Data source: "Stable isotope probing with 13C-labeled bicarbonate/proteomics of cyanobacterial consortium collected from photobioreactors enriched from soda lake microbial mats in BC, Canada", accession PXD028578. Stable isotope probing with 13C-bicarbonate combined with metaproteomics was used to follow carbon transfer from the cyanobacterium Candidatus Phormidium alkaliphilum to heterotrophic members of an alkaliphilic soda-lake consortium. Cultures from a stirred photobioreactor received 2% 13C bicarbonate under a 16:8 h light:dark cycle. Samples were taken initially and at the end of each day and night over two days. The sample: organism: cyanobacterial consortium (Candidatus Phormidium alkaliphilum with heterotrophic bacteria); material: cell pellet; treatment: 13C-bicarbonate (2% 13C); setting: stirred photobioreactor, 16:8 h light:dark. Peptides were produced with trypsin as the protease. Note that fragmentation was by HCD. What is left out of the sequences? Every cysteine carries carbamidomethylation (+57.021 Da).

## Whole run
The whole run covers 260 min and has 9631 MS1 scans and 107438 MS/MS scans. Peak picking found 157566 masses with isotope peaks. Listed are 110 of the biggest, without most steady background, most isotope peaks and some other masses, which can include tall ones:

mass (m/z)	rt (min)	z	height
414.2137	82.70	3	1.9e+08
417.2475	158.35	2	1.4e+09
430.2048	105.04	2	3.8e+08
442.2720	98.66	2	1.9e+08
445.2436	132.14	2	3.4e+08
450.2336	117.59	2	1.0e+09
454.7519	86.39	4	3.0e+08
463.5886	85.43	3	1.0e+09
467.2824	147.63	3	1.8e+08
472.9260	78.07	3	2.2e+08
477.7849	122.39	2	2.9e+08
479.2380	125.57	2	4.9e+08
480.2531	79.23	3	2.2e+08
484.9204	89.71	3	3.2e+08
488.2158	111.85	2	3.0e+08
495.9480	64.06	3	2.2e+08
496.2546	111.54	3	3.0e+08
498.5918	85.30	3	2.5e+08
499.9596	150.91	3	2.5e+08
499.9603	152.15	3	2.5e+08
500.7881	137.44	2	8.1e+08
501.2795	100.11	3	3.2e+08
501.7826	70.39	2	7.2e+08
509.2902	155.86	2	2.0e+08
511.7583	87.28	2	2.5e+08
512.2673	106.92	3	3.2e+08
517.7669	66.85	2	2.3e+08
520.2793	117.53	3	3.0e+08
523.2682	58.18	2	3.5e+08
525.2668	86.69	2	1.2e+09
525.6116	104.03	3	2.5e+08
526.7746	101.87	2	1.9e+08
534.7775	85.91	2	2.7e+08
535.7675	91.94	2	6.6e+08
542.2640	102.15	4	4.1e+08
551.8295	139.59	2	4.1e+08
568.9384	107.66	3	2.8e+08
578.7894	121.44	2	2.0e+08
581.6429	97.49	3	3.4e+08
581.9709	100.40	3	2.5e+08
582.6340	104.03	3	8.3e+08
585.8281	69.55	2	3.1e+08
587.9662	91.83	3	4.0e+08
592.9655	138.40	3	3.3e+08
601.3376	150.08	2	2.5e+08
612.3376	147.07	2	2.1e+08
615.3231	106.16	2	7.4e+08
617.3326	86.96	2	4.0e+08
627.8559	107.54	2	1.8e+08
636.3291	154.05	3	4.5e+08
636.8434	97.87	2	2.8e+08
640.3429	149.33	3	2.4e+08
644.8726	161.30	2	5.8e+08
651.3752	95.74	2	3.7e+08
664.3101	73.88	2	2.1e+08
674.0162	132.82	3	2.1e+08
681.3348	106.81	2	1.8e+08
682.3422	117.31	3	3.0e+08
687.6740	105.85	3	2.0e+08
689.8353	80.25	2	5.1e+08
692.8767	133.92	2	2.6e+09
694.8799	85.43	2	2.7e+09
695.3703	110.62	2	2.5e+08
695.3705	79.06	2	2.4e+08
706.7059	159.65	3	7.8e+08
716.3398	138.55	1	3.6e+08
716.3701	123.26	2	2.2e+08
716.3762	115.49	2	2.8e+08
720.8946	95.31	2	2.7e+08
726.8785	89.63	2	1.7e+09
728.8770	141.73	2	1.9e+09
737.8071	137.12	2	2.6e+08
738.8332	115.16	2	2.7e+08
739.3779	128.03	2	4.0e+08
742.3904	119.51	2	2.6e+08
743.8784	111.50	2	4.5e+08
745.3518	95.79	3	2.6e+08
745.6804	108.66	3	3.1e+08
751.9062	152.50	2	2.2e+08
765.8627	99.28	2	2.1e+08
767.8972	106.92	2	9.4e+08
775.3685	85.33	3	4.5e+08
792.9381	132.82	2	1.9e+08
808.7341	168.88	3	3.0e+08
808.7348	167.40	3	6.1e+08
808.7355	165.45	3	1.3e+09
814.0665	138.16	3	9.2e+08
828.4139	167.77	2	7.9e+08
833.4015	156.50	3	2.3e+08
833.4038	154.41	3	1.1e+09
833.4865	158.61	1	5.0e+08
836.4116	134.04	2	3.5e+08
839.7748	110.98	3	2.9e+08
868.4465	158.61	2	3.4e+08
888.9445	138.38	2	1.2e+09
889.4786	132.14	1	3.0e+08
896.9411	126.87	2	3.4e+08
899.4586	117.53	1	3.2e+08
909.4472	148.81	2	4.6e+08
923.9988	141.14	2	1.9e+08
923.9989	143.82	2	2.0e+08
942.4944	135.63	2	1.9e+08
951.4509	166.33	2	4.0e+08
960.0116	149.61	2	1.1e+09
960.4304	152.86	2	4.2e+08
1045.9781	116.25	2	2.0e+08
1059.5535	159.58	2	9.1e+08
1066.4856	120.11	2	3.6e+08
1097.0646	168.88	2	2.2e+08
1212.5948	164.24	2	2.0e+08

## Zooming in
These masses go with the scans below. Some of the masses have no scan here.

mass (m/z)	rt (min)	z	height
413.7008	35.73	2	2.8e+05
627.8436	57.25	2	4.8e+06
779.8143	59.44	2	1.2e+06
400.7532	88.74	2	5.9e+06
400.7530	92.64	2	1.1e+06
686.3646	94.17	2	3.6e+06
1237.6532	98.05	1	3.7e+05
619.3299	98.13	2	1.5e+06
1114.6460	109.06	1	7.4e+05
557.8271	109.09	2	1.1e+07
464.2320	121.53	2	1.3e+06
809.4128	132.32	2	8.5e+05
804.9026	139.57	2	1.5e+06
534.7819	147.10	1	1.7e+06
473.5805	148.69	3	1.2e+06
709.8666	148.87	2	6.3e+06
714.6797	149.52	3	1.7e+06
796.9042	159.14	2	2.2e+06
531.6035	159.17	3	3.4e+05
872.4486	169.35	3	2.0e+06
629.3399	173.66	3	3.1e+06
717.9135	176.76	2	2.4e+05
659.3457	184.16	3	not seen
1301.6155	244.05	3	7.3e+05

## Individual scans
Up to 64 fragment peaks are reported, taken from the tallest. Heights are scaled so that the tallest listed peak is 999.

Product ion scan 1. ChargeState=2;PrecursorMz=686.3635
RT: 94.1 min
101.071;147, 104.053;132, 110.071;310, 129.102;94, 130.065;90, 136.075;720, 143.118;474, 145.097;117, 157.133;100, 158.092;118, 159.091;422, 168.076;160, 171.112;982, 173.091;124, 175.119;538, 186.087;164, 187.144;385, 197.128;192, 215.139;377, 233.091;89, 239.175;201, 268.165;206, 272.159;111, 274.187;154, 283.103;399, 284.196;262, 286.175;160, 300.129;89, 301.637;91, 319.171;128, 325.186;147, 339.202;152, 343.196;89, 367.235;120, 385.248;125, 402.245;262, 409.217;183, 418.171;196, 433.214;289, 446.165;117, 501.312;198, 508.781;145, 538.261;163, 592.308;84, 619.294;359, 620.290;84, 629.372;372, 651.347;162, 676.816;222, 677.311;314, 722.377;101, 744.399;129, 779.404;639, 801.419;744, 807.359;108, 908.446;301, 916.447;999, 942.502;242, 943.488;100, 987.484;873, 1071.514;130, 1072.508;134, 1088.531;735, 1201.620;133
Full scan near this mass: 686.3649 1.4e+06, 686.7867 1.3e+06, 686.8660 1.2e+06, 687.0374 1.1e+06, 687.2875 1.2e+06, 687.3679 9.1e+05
What each peak is:
175.119 y1
744.399 y6
942.502 y8
215.139 b2
272.159 b3
158.092 y1-17
197.128 b2-18
187.144 a2
101.071 imm Q
Best hit: TLGSAPTVNDLQR (confidence 0.90)
Likely interfering peptide: QGNYEGALEAYR [z=2] - b2 186.087, b3 300.129, y3 409.217, y4 538.261, y5 651.347, y6 722.377, y7 779.404, y8 908.446, y9 1071.514

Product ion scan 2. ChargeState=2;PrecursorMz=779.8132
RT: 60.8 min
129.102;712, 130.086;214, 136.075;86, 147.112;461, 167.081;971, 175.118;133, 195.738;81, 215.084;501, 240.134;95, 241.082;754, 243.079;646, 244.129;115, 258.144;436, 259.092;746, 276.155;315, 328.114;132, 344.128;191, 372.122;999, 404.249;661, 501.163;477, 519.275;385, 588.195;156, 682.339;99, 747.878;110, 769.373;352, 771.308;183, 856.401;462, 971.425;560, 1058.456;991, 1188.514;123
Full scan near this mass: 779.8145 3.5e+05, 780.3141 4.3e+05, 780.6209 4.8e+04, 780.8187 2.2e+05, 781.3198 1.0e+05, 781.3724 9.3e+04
What each peak is:
147.112 y1
276.155 y2
404.249 y3
519.275 y4
682.339 y5
769.373 y6
856.401 y7
971.425 y8
1058.456 y9
243.079 b2
372.122 b3
501.163 b4
588.195 b5
129.102 y1-18
130.086 y1-17
258.144 y2-18
215.084 a2
344.128 a3
241.082 int EE-18
244.129 int DK
259.092 int EE
136.075 imm Y
Best hit: [-17.0265]-QMEESDSSYDKEK (confidence 0.99)

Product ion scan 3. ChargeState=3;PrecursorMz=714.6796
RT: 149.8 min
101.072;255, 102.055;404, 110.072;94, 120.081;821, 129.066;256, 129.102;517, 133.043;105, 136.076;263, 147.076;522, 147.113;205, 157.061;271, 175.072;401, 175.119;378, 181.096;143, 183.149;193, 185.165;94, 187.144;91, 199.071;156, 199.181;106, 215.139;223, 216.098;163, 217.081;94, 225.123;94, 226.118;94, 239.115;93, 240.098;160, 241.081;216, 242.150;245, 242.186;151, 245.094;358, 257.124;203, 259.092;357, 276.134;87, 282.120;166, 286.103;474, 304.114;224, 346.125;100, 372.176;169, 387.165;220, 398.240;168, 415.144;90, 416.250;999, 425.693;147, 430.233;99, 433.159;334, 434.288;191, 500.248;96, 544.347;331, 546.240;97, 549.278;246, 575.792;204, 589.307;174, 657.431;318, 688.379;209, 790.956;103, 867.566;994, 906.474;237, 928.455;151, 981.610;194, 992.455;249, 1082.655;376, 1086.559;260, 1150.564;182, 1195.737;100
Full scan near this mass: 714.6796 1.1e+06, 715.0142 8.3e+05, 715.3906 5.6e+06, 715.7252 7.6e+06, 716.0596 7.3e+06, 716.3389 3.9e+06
What each peak is:
175.119 y1
589.307 y4
688.379 y5
906.474 y7
1150.564 y9
575.792 y9(2+)
282.120 b3
549.278 b6
425.693 b9(2+)
992.455 b11
928.455 b11-64
110.072 imm H
120.081 imm F
Best hit: SGHPGLPM[+15.9949]GAAPM[+15.9949]AFVLWDR (confidence 0.90)

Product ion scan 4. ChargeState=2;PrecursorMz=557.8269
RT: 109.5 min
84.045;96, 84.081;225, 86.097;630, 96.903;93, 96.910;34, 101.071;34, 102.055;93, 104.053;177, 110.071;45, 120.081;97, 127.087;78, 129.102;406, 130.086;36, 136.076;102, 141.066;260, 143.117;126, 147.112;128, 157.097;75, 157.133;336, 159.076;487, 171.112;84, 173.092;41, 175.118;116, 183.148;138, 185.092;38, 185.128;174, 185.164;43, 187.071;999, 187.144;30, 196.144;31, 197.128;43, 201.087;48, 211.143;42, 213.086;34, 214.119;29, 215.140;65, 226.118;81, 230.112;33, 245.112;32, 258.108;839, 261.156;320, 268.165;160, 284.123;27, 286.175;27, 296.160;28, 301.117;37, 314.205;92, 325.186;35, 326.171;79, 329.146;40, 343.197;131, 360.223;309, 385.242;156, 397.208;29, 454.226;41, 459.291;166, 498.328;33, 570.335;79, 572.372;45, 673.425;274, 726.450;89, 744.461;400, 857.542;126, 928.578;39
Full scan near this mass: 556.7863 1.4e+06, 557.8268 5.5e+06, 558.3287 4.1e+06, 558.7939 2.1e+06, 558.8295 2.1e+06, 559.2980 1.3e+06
What each peak is:
147.112 y1
261.156 y2
360.223 y3
459.291 y4
572.372 y5
673.425 y6
744.461 y7
857.542 y8
928.578 y9
187.071 b2
258.108 b3
129.102 y1-18
130.086 y1-17
343.197 y3-17
726.450 y7-18
159.076 a2
230.112 a3
157.133 int AL-28
173.092 int AT
185.128 int AL
187.144 int TL-28
197.128 int TL-18
201.087 int EA
214.119 int VN
215.140 int TL
268.165 int LAT-18
286.175 int LAT
314.205 int TLV
385.242 int ATLV
84.045 imm E-18
84.081 imm K-17
86.097 imm L/I
102.055 imm E
Best hit: GEALATLVVNK (confidence 0.99)

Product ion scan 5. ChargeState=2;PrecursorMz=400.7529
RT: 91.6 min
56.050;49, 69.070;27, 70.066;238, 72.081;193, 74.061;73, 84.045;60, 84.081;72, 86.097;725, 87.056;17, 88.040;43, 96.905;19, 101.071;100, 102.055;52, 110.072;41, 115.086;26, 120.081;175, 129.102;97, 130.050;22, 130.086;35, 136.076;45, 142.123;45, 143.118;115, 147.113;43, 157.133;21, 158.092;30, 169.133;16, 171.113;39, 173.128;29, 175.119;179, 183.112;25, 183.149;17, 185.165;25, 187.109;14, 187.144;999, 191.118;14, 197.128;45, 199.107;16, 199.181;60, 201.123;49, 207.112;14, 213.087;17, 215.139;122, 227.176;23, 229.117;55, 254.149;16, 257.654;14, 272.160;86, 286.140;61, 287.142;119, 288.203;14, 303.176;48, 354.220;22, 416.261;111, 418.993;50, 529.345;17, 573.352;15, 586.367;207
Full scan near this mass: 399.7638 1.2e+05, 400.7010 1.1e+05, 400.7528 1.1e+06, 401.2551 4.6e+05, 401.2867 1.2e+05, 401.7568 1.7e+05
What each peak is:
175.119 y1
303.176 y3
416.261 y4
529.345 y5
586.367 y6
215.139 b2
272.160 b3
158.092 y1-17
197.128 b2-18
254.149 b3-18
74.061 a1
187.144 a2
143.118 int IG-28
171.113 int IG
199.181 int II-28
227.176 int II
86.097 imm L/I
Best hit: TIGIIGAR (confidence 0.98)

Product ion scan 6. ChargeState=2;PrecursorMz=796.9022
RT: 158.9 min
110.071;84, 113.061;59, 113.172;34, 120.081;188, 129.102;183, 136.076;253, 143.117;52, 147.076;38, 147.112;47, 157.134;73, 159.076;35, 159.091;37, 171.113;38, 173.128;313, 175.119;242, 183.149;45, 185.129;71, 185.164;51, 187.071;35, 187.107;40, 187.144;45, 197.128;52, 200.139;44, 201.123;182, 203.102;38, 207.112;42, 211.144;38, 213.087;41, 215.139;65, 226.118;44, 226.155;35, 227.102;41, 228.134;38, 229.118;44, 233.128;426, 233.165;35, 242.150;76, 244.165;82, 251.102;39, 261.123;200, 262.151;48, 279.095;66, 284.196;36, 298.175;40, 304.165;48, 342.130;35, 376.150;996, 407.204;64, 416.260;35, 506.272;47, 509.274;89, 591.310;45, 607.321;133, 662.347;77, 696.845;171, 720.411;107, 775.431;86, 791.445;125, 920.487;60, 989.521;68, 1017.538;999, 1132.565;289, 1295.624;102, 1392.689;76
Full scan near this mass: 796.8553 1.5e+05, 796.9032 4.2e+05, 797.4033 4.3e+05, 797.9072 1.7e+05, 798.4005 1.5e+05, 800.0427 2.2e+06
What each peak is:
175.119 y1
407.204 y3
506.272 y4
607.321 y5
720.411 y6
791.445 y7
920.487 y8
1017.538 y9
509.274 y9(2+)
1132.565 y10
1295.624 y11
1392.689 y12
696.845 y12(2+)
201.123 b2
298.175 b3
173.128 a2
157.134 int AL-28
183.149 int LP-28
185.129 int AL
187.144 int LT-28
197.128 int LT-18
211.144 int LP
213.087 int DP
215.139 int LT
227.102 int PQ[+0.9840]
233.128 int PY-28
251.102 int YD-28
261.123 int PY
279.095 int YD
342.130 int DPQ[+0.9840]
376.150 int PYD
136.076 imm Y
Best hit: SLPYDPQ[+0.9840]ALTVTMR (confidence 0.99)

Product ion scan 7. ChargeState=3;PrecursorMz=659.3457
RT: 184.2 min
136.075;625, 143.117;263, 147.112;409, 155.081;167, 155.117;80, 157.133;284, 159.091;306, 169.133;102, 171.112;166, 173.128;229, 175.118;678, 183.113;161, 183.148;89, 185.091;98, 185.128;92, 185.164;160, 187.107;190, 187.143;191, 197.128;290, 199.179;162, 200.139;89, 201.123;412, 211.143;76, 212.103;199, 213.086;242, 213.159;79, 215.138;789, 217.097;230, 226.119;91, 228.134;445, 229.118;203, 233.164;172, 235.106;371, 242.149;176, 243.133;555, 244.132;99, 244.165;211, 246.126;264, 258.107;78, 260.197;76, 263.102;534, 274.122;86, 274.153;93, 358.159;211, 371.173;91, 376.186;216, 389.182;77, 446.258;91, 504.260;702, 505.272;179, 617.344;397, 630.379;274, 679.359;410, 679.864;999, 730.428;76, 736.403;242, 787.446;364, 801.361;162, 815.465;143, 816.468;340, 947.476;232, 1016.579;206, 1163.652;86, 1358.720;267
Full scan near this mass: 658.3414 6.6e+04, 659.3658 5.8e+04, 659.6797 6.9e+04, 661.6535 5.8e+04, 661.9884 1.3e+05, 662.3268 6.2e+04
What each peak is:
175.118 y1
504.260 y4
617.344 y5
730.428 y6
787.446 y7
947.476 y8
229.118 b2
201.123 a2
Best hit: LN[+0.9840]VTSVLEATCGILPTMR (confidence 0.75); LNVTSVLEATCGILPTMR selected as M+1 (confidence 0.15)

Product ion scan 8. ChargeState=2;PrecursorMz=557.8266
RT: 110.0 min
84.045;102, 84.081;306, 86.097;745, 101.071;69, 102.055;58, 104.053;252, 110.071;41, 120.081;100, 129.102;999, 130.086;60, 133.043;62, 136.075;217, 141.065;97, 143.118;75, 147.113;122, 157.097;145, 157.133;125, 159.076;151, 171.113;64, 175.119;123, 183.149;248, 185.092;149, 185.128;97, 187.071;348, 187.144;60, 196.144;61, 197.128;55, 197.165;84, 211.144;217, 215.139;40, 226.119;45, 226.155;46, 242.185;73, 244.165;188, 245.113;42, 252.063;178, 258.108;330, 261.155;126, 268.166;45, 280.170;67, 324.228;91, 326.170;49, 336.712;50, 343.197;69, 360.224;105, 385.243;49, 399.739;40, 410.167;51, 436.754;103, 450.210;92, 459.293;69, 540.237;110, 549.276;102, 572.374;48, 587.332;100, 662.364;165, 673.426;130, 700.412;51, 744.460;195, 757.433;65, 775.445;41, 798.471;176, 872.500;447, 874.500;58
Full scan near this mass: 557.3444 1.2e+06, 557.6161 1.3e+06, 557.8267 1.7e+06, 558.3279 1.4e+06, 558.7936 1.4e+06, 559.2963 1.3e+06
Same precursor as scan 4. Recurring here: that scan's b3, y1, y2, y3, y4, y5, y6 and y7.
What each peak is:
147.113 y1
261.155 y2
360.224 y3
459.293 y4
572.374 y5
673.426 y6
744.460 y7
187.071 b2
258.108 b3
129.102 y1-18
130.086 y1-17
343.197 y3-17
159.076 a2
385.243 int ATLV
84.045 imm E-18
84.081 imm K-17
86.097 imm L/I
102.055 imm E
Best hit: GEALATLVVNK (confidence 0.99)

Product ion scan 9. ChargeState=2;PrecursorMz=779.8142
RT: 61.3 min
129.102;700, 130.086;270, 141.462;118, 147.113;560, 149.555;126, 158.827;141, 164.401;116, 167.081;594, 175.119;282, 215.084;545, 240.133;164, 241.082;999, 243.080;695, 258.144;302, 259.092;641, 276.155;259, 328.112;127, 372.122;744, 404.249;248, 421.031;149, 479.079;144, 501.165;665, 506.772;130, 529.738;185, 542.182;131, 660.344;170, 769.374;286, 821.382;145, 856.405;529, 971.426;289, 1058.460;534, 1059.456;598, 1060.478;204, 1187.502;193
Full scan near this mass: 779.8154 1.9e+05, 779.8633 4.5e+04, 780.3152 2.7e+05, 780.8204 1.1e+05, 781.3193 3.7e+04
Same precursor as scan 2. Shared peaks include that scan's b4, y1, y2, y3, y6, y7, y8 and y9.
What each peak is:
147.113 y1
276.155 y2
404.249 y3
769.374 y6
856.405 y7
971.426 y8
1058.460 y9
529.738 y9(2+)
1187.502 y10
243.080 b2
372.122 b3
501.165 b4
129.102 y1-18
130.086 y1-17
258.144 y2-18
215.084 a2
241.082 int EE-18
259.092 int EE
1059.456 y9 13C
Best hit: [-17.0265]-QMEESDSSYDKEK (confidence 0.99)

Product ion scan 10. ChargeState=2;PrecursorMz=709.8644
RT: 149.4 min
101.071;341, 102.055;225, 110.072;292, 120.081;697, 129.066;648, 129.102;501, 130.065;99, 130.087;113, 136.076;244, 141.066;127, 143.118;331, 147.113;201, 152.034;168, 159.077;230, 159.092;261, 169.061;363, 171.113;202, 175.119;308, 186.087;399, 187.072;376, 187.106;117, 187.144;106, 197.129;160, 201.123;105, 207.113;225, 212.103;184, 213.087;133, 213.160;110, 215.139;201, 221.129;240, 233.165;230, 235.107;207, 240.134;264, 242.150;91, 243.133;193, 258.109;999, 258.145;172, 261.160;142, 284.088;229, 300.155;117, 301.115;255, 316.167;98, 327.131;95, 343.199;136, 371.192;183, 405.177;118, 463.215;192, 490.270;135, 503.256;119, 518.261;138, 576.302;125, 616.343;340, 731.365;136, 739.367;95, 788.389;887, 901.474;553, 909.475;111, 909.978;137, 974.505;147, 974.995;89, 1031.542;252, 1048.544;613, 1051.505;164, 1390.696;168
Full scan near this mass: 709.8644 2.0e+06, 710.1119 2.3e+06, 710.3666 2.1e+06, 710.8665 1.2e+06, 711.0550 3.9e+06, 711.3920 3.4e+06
What each peak is:
175.119 y1
503.256 y4
616.343 y5
731.365 y6
788.389 y7
901.474 y8
1048.544 y9
129.066 b2
258.109 b3
371.192 b4
518.261 b5
101.071 a2
343.199 a4
300.155 int DLA
102.055 imm E
120.081 imm F
Best hit: GAEIFIGDLAQER (confidence 0.99)

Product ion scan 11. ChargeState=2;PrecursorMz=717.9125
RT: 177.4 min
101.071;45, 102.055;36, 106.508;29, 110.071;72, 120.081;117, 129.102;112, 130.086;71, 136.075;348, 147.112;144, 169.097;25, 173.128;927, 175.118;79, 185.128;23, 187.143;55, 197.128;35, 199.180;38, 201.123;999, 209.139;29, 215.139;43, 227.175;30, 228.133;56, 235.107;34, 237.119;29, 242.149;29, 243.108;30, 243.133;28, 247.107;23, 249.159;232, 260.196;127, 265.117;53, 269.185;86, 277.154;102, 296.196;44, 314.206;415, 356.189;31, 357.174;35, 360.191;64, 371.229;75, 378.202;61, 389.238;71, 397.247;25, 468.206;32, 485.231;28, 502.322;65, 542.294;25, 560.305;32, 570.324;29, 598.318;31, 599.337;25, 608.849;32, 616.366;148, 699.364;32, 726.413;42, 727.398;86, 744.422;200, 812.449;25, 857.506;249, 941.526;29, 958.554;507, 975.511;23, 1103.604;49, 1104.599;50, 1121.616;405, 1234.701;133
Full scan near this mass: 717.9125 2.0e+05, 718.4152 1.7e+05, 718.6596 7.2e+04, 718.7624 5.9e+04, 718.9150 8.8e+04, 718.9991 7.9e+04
What each peak is:
147.112 y1
260.196 y2
389.238 y3
502.322 y4
616.366 y5
744.422 y6
857.506 y7
958.554 y8
1121.616 y9
1234.701 y10
201.123 b2
314.206 b3
129.102 y1-18
130.086 y1-17
371.229 y3-18
599.337 y5-17
727.398 y6-17
941.526 y8-17
1103.604 y9-18
1104.599 y9-17
608.849 y10-18(2+)
296.196 b3-18
560.305 b5-18
173.128 a2
187.143 int TL-28
197.128 int TL-18
199.180 int LL-28
215.139 int TL
227.175 int LL
228.133 int NL
242.149 int LQ
243.108 int QN
243.133 int LQ[+0.9840]
247.107 int YT-18
249.159 int LY-28
265.117 int YT
277.154 int LY
357.174 int NLQ[+0.9840]
360.191 int LYT-18
378.202 int LYT
485.231 int QNLQ[+0.9840]
101.071 imm Q
136.075 imm Y
Best hit: SLLYTLQNLQ[+0.9840]LK (confidence 0.99)

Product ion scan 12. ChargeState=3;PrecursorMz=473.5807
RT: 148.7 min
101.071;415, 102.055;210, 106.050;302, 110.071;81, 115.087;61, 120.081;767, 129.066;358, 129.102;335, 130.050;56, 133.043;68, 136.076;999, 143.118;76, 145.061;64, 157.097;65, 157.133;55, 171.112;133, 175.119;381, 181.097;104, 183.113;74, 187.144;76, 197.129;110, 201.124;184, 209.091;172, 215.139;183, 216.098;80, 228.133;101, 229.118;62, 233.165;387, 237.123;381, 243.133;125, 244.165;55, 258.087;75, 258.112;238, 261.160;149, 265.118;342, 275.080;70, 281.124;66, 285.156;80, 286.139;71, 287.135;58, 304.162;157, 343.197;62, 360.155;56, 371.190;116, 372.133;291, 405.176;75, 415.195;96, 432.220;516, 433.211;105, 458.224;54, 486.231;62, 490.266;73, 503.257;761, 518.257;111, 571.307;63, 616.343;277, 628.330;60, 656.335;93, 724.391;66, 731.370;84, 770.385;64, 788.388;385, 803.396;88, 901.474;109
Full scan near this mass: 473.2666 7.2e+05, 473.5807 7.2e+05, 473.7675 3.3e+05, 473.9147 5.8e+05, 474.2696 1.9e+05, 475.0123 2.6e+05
The same neutral mass as scan 10, at another charge. Recurring here: that scan's b4, b5, y1, y4, y5, y6, y7 and y8.
What each peak is:
175.119 y1
304.162 y2
432.220 y3
503.257 y4
616.343 y5
731.370 y6
788.388 y7
901.474 y8
129.066 b2
258.112 b3
371.190 b4
518.257 b5
803.396 b8
287.135 y2-17
415.195 y3-17
486.231 y4-17
770.385 y7-18
101.071 a2
343.197 a4
490.266 a5
143.118 int IG-28
171.112 int IG
201.124 int DL-28
215.139 int EI-28
229.118 int DL
233.165 int IF-28
243.133 int EI
261.160 int IF
286.139 int IGD
433.211 int FIGD
102.055 imm E
120.081 imm F
Best hit: GAEIFIGDLAQER (confidence 0.99)

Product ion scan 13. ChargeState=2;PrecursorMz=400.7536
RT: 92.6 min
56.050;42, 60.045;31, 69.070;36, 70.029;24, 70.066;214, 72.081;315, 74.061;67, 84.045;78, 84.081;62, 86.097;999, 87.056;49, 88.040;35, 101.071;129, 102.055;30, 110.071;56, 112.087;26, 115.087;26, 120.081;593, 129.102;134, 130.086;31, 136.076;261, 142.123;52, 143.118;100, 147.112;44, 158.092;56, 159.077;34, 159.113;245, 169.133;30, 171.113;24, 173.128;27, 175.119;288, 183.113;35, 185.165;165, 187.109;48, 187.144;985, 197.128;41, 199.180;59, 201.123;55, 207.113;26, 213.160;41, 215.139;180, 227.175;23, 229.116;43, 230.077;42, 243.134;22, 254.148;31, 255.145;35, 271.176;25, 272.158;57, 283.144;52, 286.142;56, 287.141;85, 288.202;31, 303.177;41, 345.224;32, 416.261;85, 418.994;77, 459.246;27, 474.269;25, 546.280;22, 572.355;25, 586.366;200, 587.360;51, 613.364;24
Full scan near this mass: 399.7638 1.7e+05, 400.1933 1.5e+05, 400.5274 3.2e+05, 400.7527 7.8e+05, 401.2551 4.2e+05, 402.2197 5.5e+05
The same precursor as scan 5. The peaks in common include that scan's b2, b3, y1, y3, y4 and y6.
What each peak is:
175.119 y1
303.177 y3
416.261 y4
586.366 y6
215.139 b2
272.158 b3
158.092 y1-17
197.128 b2-18
254.148 b3-18
74.061 a1
187.144 a2
143.118 int IG-28
171.113 int IG
199.180 int II-28
227.175 int II
86.097 imm L/I
112.087 imm R-17
Best hit: TIGIIGAR (confidence 0.95)

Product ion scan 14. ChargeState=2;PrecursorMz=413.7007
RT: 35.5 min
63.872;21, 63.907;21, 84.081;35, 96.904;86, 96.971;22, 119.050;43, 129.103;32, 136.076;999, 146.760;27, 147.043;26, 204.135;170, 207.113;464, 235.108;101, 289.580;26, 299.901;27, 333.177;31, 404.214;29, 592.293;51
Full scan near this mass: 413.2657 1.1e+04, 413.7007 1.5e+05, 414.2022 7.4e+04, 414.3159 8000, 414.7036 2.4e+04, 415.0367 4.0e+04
What each peak is:
204.135 y2
333.177 y3
404.214 y4
592.293 y6
235.108 b2
129.103 y1-18
207.113 a2
84.081 imm K-17
136.076 imm Y
Best hit: YASTAEGK (confidence 0.98)

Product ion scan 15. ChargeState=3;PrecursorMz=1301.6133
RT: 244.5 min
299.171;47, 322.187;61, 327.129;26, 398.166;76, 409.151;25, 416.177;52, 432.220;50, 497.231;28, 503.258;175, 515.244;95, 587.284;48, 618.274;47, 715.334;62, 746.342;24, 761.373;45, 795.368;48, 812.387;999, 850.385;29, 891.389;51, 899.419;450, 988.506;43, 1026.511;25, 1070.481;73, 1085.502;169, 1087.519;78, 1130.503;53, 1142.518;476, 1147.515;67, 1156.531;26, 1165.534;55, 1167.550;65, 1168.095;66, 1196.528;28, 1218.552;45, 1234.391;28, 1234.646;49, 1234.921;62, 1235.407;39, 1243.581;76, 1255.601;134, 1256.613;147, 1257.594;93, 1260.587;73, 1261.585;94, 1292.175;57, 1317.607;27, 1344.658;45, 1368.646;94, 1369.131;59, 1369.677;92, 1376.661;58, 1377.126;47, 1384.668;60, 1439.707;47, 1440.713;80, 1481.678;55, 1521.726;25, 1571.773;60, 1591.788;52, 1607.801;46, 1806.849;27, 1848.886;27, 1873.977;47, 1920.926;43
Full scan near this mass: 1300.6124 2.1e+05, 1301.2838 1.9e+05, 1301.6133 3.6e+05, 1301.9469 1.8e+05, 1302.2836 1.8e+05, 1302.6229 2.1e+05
What each peak is:
1256.613 y11
1369.677 y12
1440.713 y13
1571.773 y14
1848.886 y16
416.177 y3-17
795.368 y7-18
327.129 b4-18
Best hit: DGATSVNDFQQLGYTAEALANYMALLGWSPPDAEER selected as M+2 (confidence 0.55)

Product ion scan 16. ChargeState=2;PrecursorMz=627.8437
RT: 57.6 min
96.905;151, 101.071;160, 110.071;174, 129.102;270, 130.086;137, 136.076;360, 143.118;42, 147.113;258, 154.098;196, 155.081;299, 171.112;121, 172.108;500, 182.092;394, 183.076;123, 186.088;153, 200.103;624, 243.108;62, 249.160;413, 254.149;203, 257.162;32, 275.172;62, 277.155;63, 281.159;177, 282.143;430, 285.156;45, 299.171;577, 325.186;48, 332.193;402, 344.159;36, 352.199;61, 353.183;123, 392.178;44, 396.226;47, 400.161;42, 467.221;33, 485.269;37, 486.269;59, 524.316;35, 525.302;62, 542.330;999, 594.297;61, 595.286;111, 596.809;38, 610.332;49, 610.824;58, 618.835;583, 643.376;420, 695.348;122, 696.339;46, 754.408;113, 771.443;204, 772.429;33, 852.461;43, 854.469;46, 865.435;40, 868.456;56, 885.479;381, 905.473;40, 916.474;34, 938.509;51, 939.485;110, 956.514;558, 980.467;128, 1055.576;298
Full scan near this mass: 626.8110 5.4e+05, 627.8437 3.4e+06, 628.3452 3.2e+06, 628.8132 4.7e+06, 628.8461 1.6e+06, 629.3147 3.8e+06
What each peak is:
147.113 y1
275.172 y2
332.193 y3
542.330 y5
643.376 y6
771.443 y7
885.479 y8
956.514 y9
1055.576 y10
200.103 b2
299.171 b3
129.102 y1-18
130.086 y1-17
257.162 y2-18
525.302 y5-17
754.408 y7-17
868.456 y8-17
938.509 y9-18
939.485 y9-17
182.092 b2-18
183.076 b2-17
281.159 b3-18
282.143 b3-17
352.199 b4-18
353.183 b4-17
467.221 b5-17
594.297 b6-18
595.286 b6-17
695.348 b7-18
696.339 b7-17
101.071 a1
172.108 a2
618.835 parent-18(2+)
143.118 int AV-28
171.112 int AV
186.088 int AN
243.108 int NQ
285.156 int VAN
344.159 int NQT
396.226 int PLGQ
Best hit: QAVANQTPLGQK (confidence 0.99)

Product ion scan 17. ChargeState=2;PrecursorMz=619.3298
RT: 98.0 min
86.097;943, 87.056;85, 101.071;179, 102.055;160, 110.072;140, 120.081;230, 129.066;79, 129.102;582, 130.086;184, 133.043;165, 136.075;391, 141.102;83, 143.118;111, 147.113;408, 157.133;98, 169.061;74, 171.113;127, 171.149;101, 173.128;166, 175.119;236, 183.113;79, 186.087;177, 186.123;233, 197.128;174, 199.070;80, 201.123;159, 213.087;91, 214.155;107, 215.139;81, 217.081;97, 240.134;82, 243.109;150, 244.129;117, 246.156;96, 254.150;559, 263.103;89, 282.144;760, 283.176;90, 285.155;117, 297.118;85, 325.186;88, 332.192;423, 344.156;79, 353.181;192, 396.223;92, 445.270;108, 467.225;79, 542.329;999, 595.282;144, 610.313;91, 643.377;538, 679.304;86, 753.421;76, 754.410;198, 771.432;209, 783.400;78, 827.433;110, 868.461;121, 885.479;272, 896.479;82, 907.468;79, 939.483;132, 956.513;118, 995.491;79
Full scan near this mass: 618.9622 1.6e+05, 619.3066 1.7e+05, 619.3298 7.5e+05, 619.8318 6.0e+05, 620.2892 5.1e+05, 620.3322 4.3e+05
Relative to scan 16, the neutral mass is about 17.03 Da lighter. Recurring here: that scan's y1, y3, y5, y6, y7, y8 and y9. Moved by the same mass: that scan's b3 to 282.144.
What each peak is:
147.113 y1
332.192 y3
542.329 y5
643.377 y6
771.432 y7
885.479 y8
956.513 y9
282.144 b3
353.181 b4
467.225 b5
595.282 b6
129.102 y1-18
130.086 y1-17
753.421 y7-18
754.410 y7-17
939.483 y9-17
679.304 b7-17
254.150 a3
325.186 a4
143.118 int AV-28
171.113 int AV
186.087 int AN
243.109 int NQ
285.155 int VAN
344.156 int NQT
396.223 int PLGQ
86.097 imm L/I
87.056 imm N
101.071 imm Q
Best hit: [-17.0265]-QAVANQTPLGQK (confidence 0.99)

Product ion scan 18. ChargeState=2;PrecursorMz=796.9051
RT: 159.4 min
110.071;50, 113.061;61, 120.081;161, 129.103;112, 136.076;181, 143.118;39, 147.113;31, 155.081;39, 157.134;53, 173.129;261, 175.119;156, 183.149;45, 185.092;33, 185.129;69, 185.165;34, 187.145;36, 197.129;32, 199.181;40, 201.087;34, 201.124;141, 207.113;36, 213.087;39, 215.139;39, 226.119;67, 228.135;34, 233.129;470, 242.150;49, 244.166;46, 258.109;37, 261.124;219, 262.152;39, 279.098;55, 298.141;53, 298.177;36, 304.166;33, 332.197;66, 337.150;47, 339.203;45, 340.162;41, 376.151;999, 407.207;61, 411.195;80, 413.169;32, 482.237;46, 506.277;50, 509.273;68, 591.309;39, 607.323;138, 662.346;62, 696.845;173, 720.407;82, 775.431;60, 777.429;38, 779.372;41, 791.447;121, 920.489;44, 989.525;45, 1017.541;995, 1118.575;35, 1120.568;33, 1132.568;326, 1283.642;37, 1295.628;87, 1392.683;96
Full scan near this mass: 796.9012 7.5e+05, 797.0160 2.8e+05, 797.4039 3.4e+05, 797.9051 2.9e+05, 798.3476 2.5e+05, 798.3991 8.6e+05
Same precursor as scan 6. The peaks in common include scan 6's y7, y8, y9, y9(2+), y10, y11, y12 and y12(2+).
What each peak is:
175.119 y1
407.207 y3
506.277 y4
607.323 y5
720.407 y6
791.447 y7
920.489 y8
1017.541 y9
509.273 y9(2+)
1132.568 y10
1295.628 y11
1392.683 y12
696.845 y12(2+)
201.124 b2
298.177 b3
173.129 a2
157.134 int AL-28
185.092 int DP-28
185.129 int AL
187.145 int LT-28
197.129 int LT-18
201.087 int Q[+0.9840]A
213.087 int DP
215.139 int LT
233.129 int PY-28
261.124 int PY
279.098 int YD
298.141 int PQ[+0.9840]A
376.151 int PYD
413.169 int DPQ[+0.9840]A
136.076 imm Y
Best hit: SLPYDPQ[+0.9840]ALTVTMR (confidence 0.99)

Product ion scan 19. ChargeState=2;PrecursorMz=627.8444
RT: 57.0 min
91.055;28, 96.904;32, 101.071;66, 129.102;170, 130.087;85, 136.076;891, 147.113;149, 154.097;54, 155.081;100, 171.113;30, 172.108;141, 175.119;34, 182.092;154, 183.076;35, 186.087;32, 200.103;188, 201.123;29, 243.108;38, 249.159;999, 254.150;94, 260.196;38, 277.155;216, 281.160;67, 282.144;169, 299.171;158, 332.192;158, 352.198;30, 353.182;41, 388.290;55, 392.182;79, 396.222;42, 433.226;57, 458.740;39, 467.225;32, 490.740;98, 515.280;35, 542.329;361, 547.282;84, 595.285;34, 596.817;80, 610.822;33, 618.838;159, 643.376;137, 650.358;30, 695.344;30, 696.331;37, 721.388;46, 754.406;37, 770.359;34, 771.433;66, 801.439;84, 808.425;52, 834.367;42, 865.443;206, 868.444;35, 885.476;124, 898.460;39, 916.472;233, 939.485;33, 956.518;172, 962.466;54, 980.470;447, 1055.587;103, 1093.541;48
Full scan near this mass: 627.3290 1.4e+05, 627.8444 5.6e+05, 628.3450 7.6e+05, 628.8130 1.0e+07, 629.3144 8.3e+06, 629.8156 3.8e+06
Same precursor as scan 16. Shared peaks include scan 16's y1, y3, y5, y6, y7, y8, y9 and y10.
What each peak is:
147.113 y1
332.192 y3
542.329 y5
643.376 y6
771.433 y7
885.476 y8
956.518 y9
1055.587 y10
200.103 b2
299.171 b3
129.102 y1-18
130.087 y1-17
754.406 y7-17
868.444 y8-17
939.485 y9-17
182.092 b2-18
183.076 b2-17
281.160 b3-18
282.144 b3-17
352.198 b4-18
353.182 b4-17
467.225 b5-17
595.285 b6-17
695.344 b7-18
696.331 b7-17
101.071 a1
172.108 a2
618.838 parent-18(2+)
396.222 int PLGQ
Best hit: QAVANQTPLGQK (confidence 0.99)
Likely interfering peptide: YLDGSAM[+15.9949]DKLK [z=2] - y2 260.196, b2 277.155, y3 388.290, b3 392.182, y5 650.358, y6 721.388, y7 808.425, y8 865.443, y9 980.470

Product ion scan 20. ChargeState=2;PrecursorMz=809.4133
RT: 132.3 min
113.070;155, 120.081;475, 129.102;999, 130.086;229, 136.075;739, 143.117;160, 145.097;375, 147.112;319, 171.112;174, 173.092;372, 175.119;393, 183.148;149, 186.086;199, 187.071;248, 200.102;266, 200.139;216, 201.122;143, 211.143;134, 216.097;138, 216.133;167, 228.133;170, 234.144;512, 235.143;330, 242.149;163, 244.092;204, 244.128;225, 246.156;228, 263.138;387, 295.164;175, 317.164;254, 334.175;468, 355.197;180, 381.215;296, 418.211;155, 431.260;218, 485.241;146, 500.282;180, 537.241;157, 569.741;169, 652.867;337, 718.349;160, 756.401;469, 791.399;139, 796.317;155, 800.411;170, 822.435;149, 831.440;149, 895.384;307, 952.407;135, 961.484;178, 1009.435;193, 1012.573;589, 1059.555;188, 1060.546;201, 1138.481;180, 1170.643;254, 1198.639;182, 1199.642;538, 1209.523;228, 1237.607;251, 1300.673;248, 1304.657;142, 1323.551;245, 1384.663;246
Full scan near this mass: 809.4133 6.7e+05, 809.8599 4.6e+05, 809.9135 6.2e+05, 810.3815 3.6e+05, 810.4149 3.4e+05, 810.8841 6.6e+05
What each peak is: none
Best hit: none found

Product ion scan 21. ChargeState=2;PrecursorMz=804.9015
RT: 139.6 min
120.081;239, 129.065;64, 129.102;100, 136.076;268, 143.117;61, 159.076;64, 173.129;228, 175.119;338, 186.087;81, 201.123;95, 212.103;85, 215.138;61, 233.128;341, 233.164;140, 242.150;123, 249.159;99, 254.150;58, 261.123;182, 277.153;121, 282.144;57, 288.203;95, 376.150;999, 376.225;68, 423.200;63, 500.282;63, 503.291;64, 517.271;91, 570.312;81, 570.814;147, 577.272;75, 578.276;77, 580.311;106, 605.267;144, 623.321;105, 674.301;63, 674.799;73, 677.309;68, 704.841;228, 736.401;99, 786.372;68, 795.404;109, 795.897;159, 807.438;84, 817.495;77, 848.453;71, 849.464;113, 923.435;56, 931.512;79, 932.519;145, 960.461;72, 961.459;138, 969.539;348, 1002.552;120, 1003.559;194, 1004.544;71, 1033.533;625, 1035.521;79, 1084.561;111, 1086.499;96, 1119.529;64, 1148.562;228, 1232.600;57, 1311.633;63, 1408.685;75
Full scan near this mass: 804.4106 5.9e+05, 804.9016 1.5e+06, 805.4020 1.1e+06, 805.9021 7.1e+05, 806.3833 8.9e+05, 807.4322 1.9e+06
Compared with scan 18, the neutral mass is about 15.99 Da heavier. Shared peaks include scan 18's b2 and y1. Moved by the same mass: that scan's y3 to 423.200, y5 to 623.321, y6 to 736.401, y7 to 807.438, y9 to 1033.533.
What each peak is:
175.119 y1
423.200 y3
623.321 y5
736.401 y6
807.438 y7
1033.533 y9
517.271 y9(2+)
1148.562 y10
1311.633 y11
1408.685 y12
704.841 y12(2+)
201.123 b2
969.539 y9-64
1084.561 y10-64
173.129 a2
795.897 parent-18(2+)
376.150 int PYD
136.076 imm Y
Best hit: SLPYDPQ[+0.9840]ALTVTM[+15.9949]R (confidence 0.95)

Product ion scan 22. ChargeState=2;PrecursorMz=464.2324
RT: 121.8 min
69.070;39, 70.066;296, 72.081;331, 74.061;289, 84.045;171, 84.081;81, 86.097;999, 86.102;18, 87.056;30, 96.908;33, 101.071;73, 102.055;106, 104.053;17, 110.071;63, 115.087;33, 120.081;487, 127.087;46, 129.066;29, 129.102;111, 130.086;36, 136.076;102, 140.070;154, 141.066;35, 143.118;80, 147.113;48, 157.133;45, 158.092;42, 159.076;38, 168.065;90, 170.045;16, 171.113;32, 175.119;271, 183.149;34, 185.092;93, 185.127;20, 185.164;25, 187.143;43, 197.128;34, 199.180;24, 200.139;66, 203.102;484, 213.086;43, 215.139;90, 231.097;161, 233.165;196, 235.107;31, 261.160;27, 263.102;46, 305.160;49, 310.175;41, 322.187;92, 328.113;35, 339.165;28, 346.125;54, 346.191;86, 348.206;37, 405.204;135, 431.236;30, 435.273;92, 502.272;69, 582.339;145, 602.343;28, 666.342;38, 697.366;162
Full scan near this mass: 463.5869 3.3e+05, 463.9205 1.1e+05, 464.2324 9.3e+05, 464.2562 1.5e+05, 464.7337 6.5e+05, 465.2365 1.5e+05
What each peak is: none
Best hit: not identified

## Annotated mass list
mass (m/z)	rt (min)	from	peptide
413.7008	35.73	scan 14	YASTAEGK
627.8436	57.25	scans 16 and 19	QAVANQTPLGQK
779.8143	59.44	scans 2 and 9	[-17.0265]-QMEESDSSYDKEK
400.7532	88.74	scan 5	TIGIIGAR
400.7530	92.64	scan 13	TIGIIGAR
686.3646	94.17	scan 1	TLGSAPTVNDLQR
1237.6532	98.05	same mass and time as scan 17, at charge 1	[-17.0265]-QAVANQTPLGQK
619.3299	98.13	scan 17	[-17.0265]-QAVANQTPLGQK
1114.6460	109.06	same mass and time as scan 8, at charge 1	GEALATLVVNK
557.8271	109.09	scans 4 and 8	GEALATLVVNK
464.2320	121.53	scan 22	not assigned
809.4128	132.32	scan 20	not assigned
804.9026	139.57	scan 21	SLPYDPQ[+0.9840]ALTVTM[+15.9949]R
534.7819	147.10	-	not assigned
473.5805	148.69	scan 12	GAEIFIGDLAQER
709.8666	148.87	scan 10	GAEIFIGDLAQER
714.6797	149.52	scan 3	SGHPGLPM[+15.9949]GAAPM[+15.9949]AFVLWDR
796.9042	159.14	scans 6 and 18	SLPYDPQ[+0.9840]ALTVTMR
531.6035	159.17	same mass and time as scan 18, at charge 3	SLPYDPQ[+0.9840]ALTVTMR
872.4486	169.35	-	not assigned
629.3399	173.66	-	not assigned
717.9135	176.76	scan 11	SLLYTLQNLQ[+0.9840]LK
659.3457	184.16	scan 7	LN[+0.9840]VTSVLEATCGILPTMR (uncertain)
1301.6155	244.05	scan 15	DGATSVNDFQQLGYTAEALANYMALLGWSPPDAEER selected as M+2 (uncertain)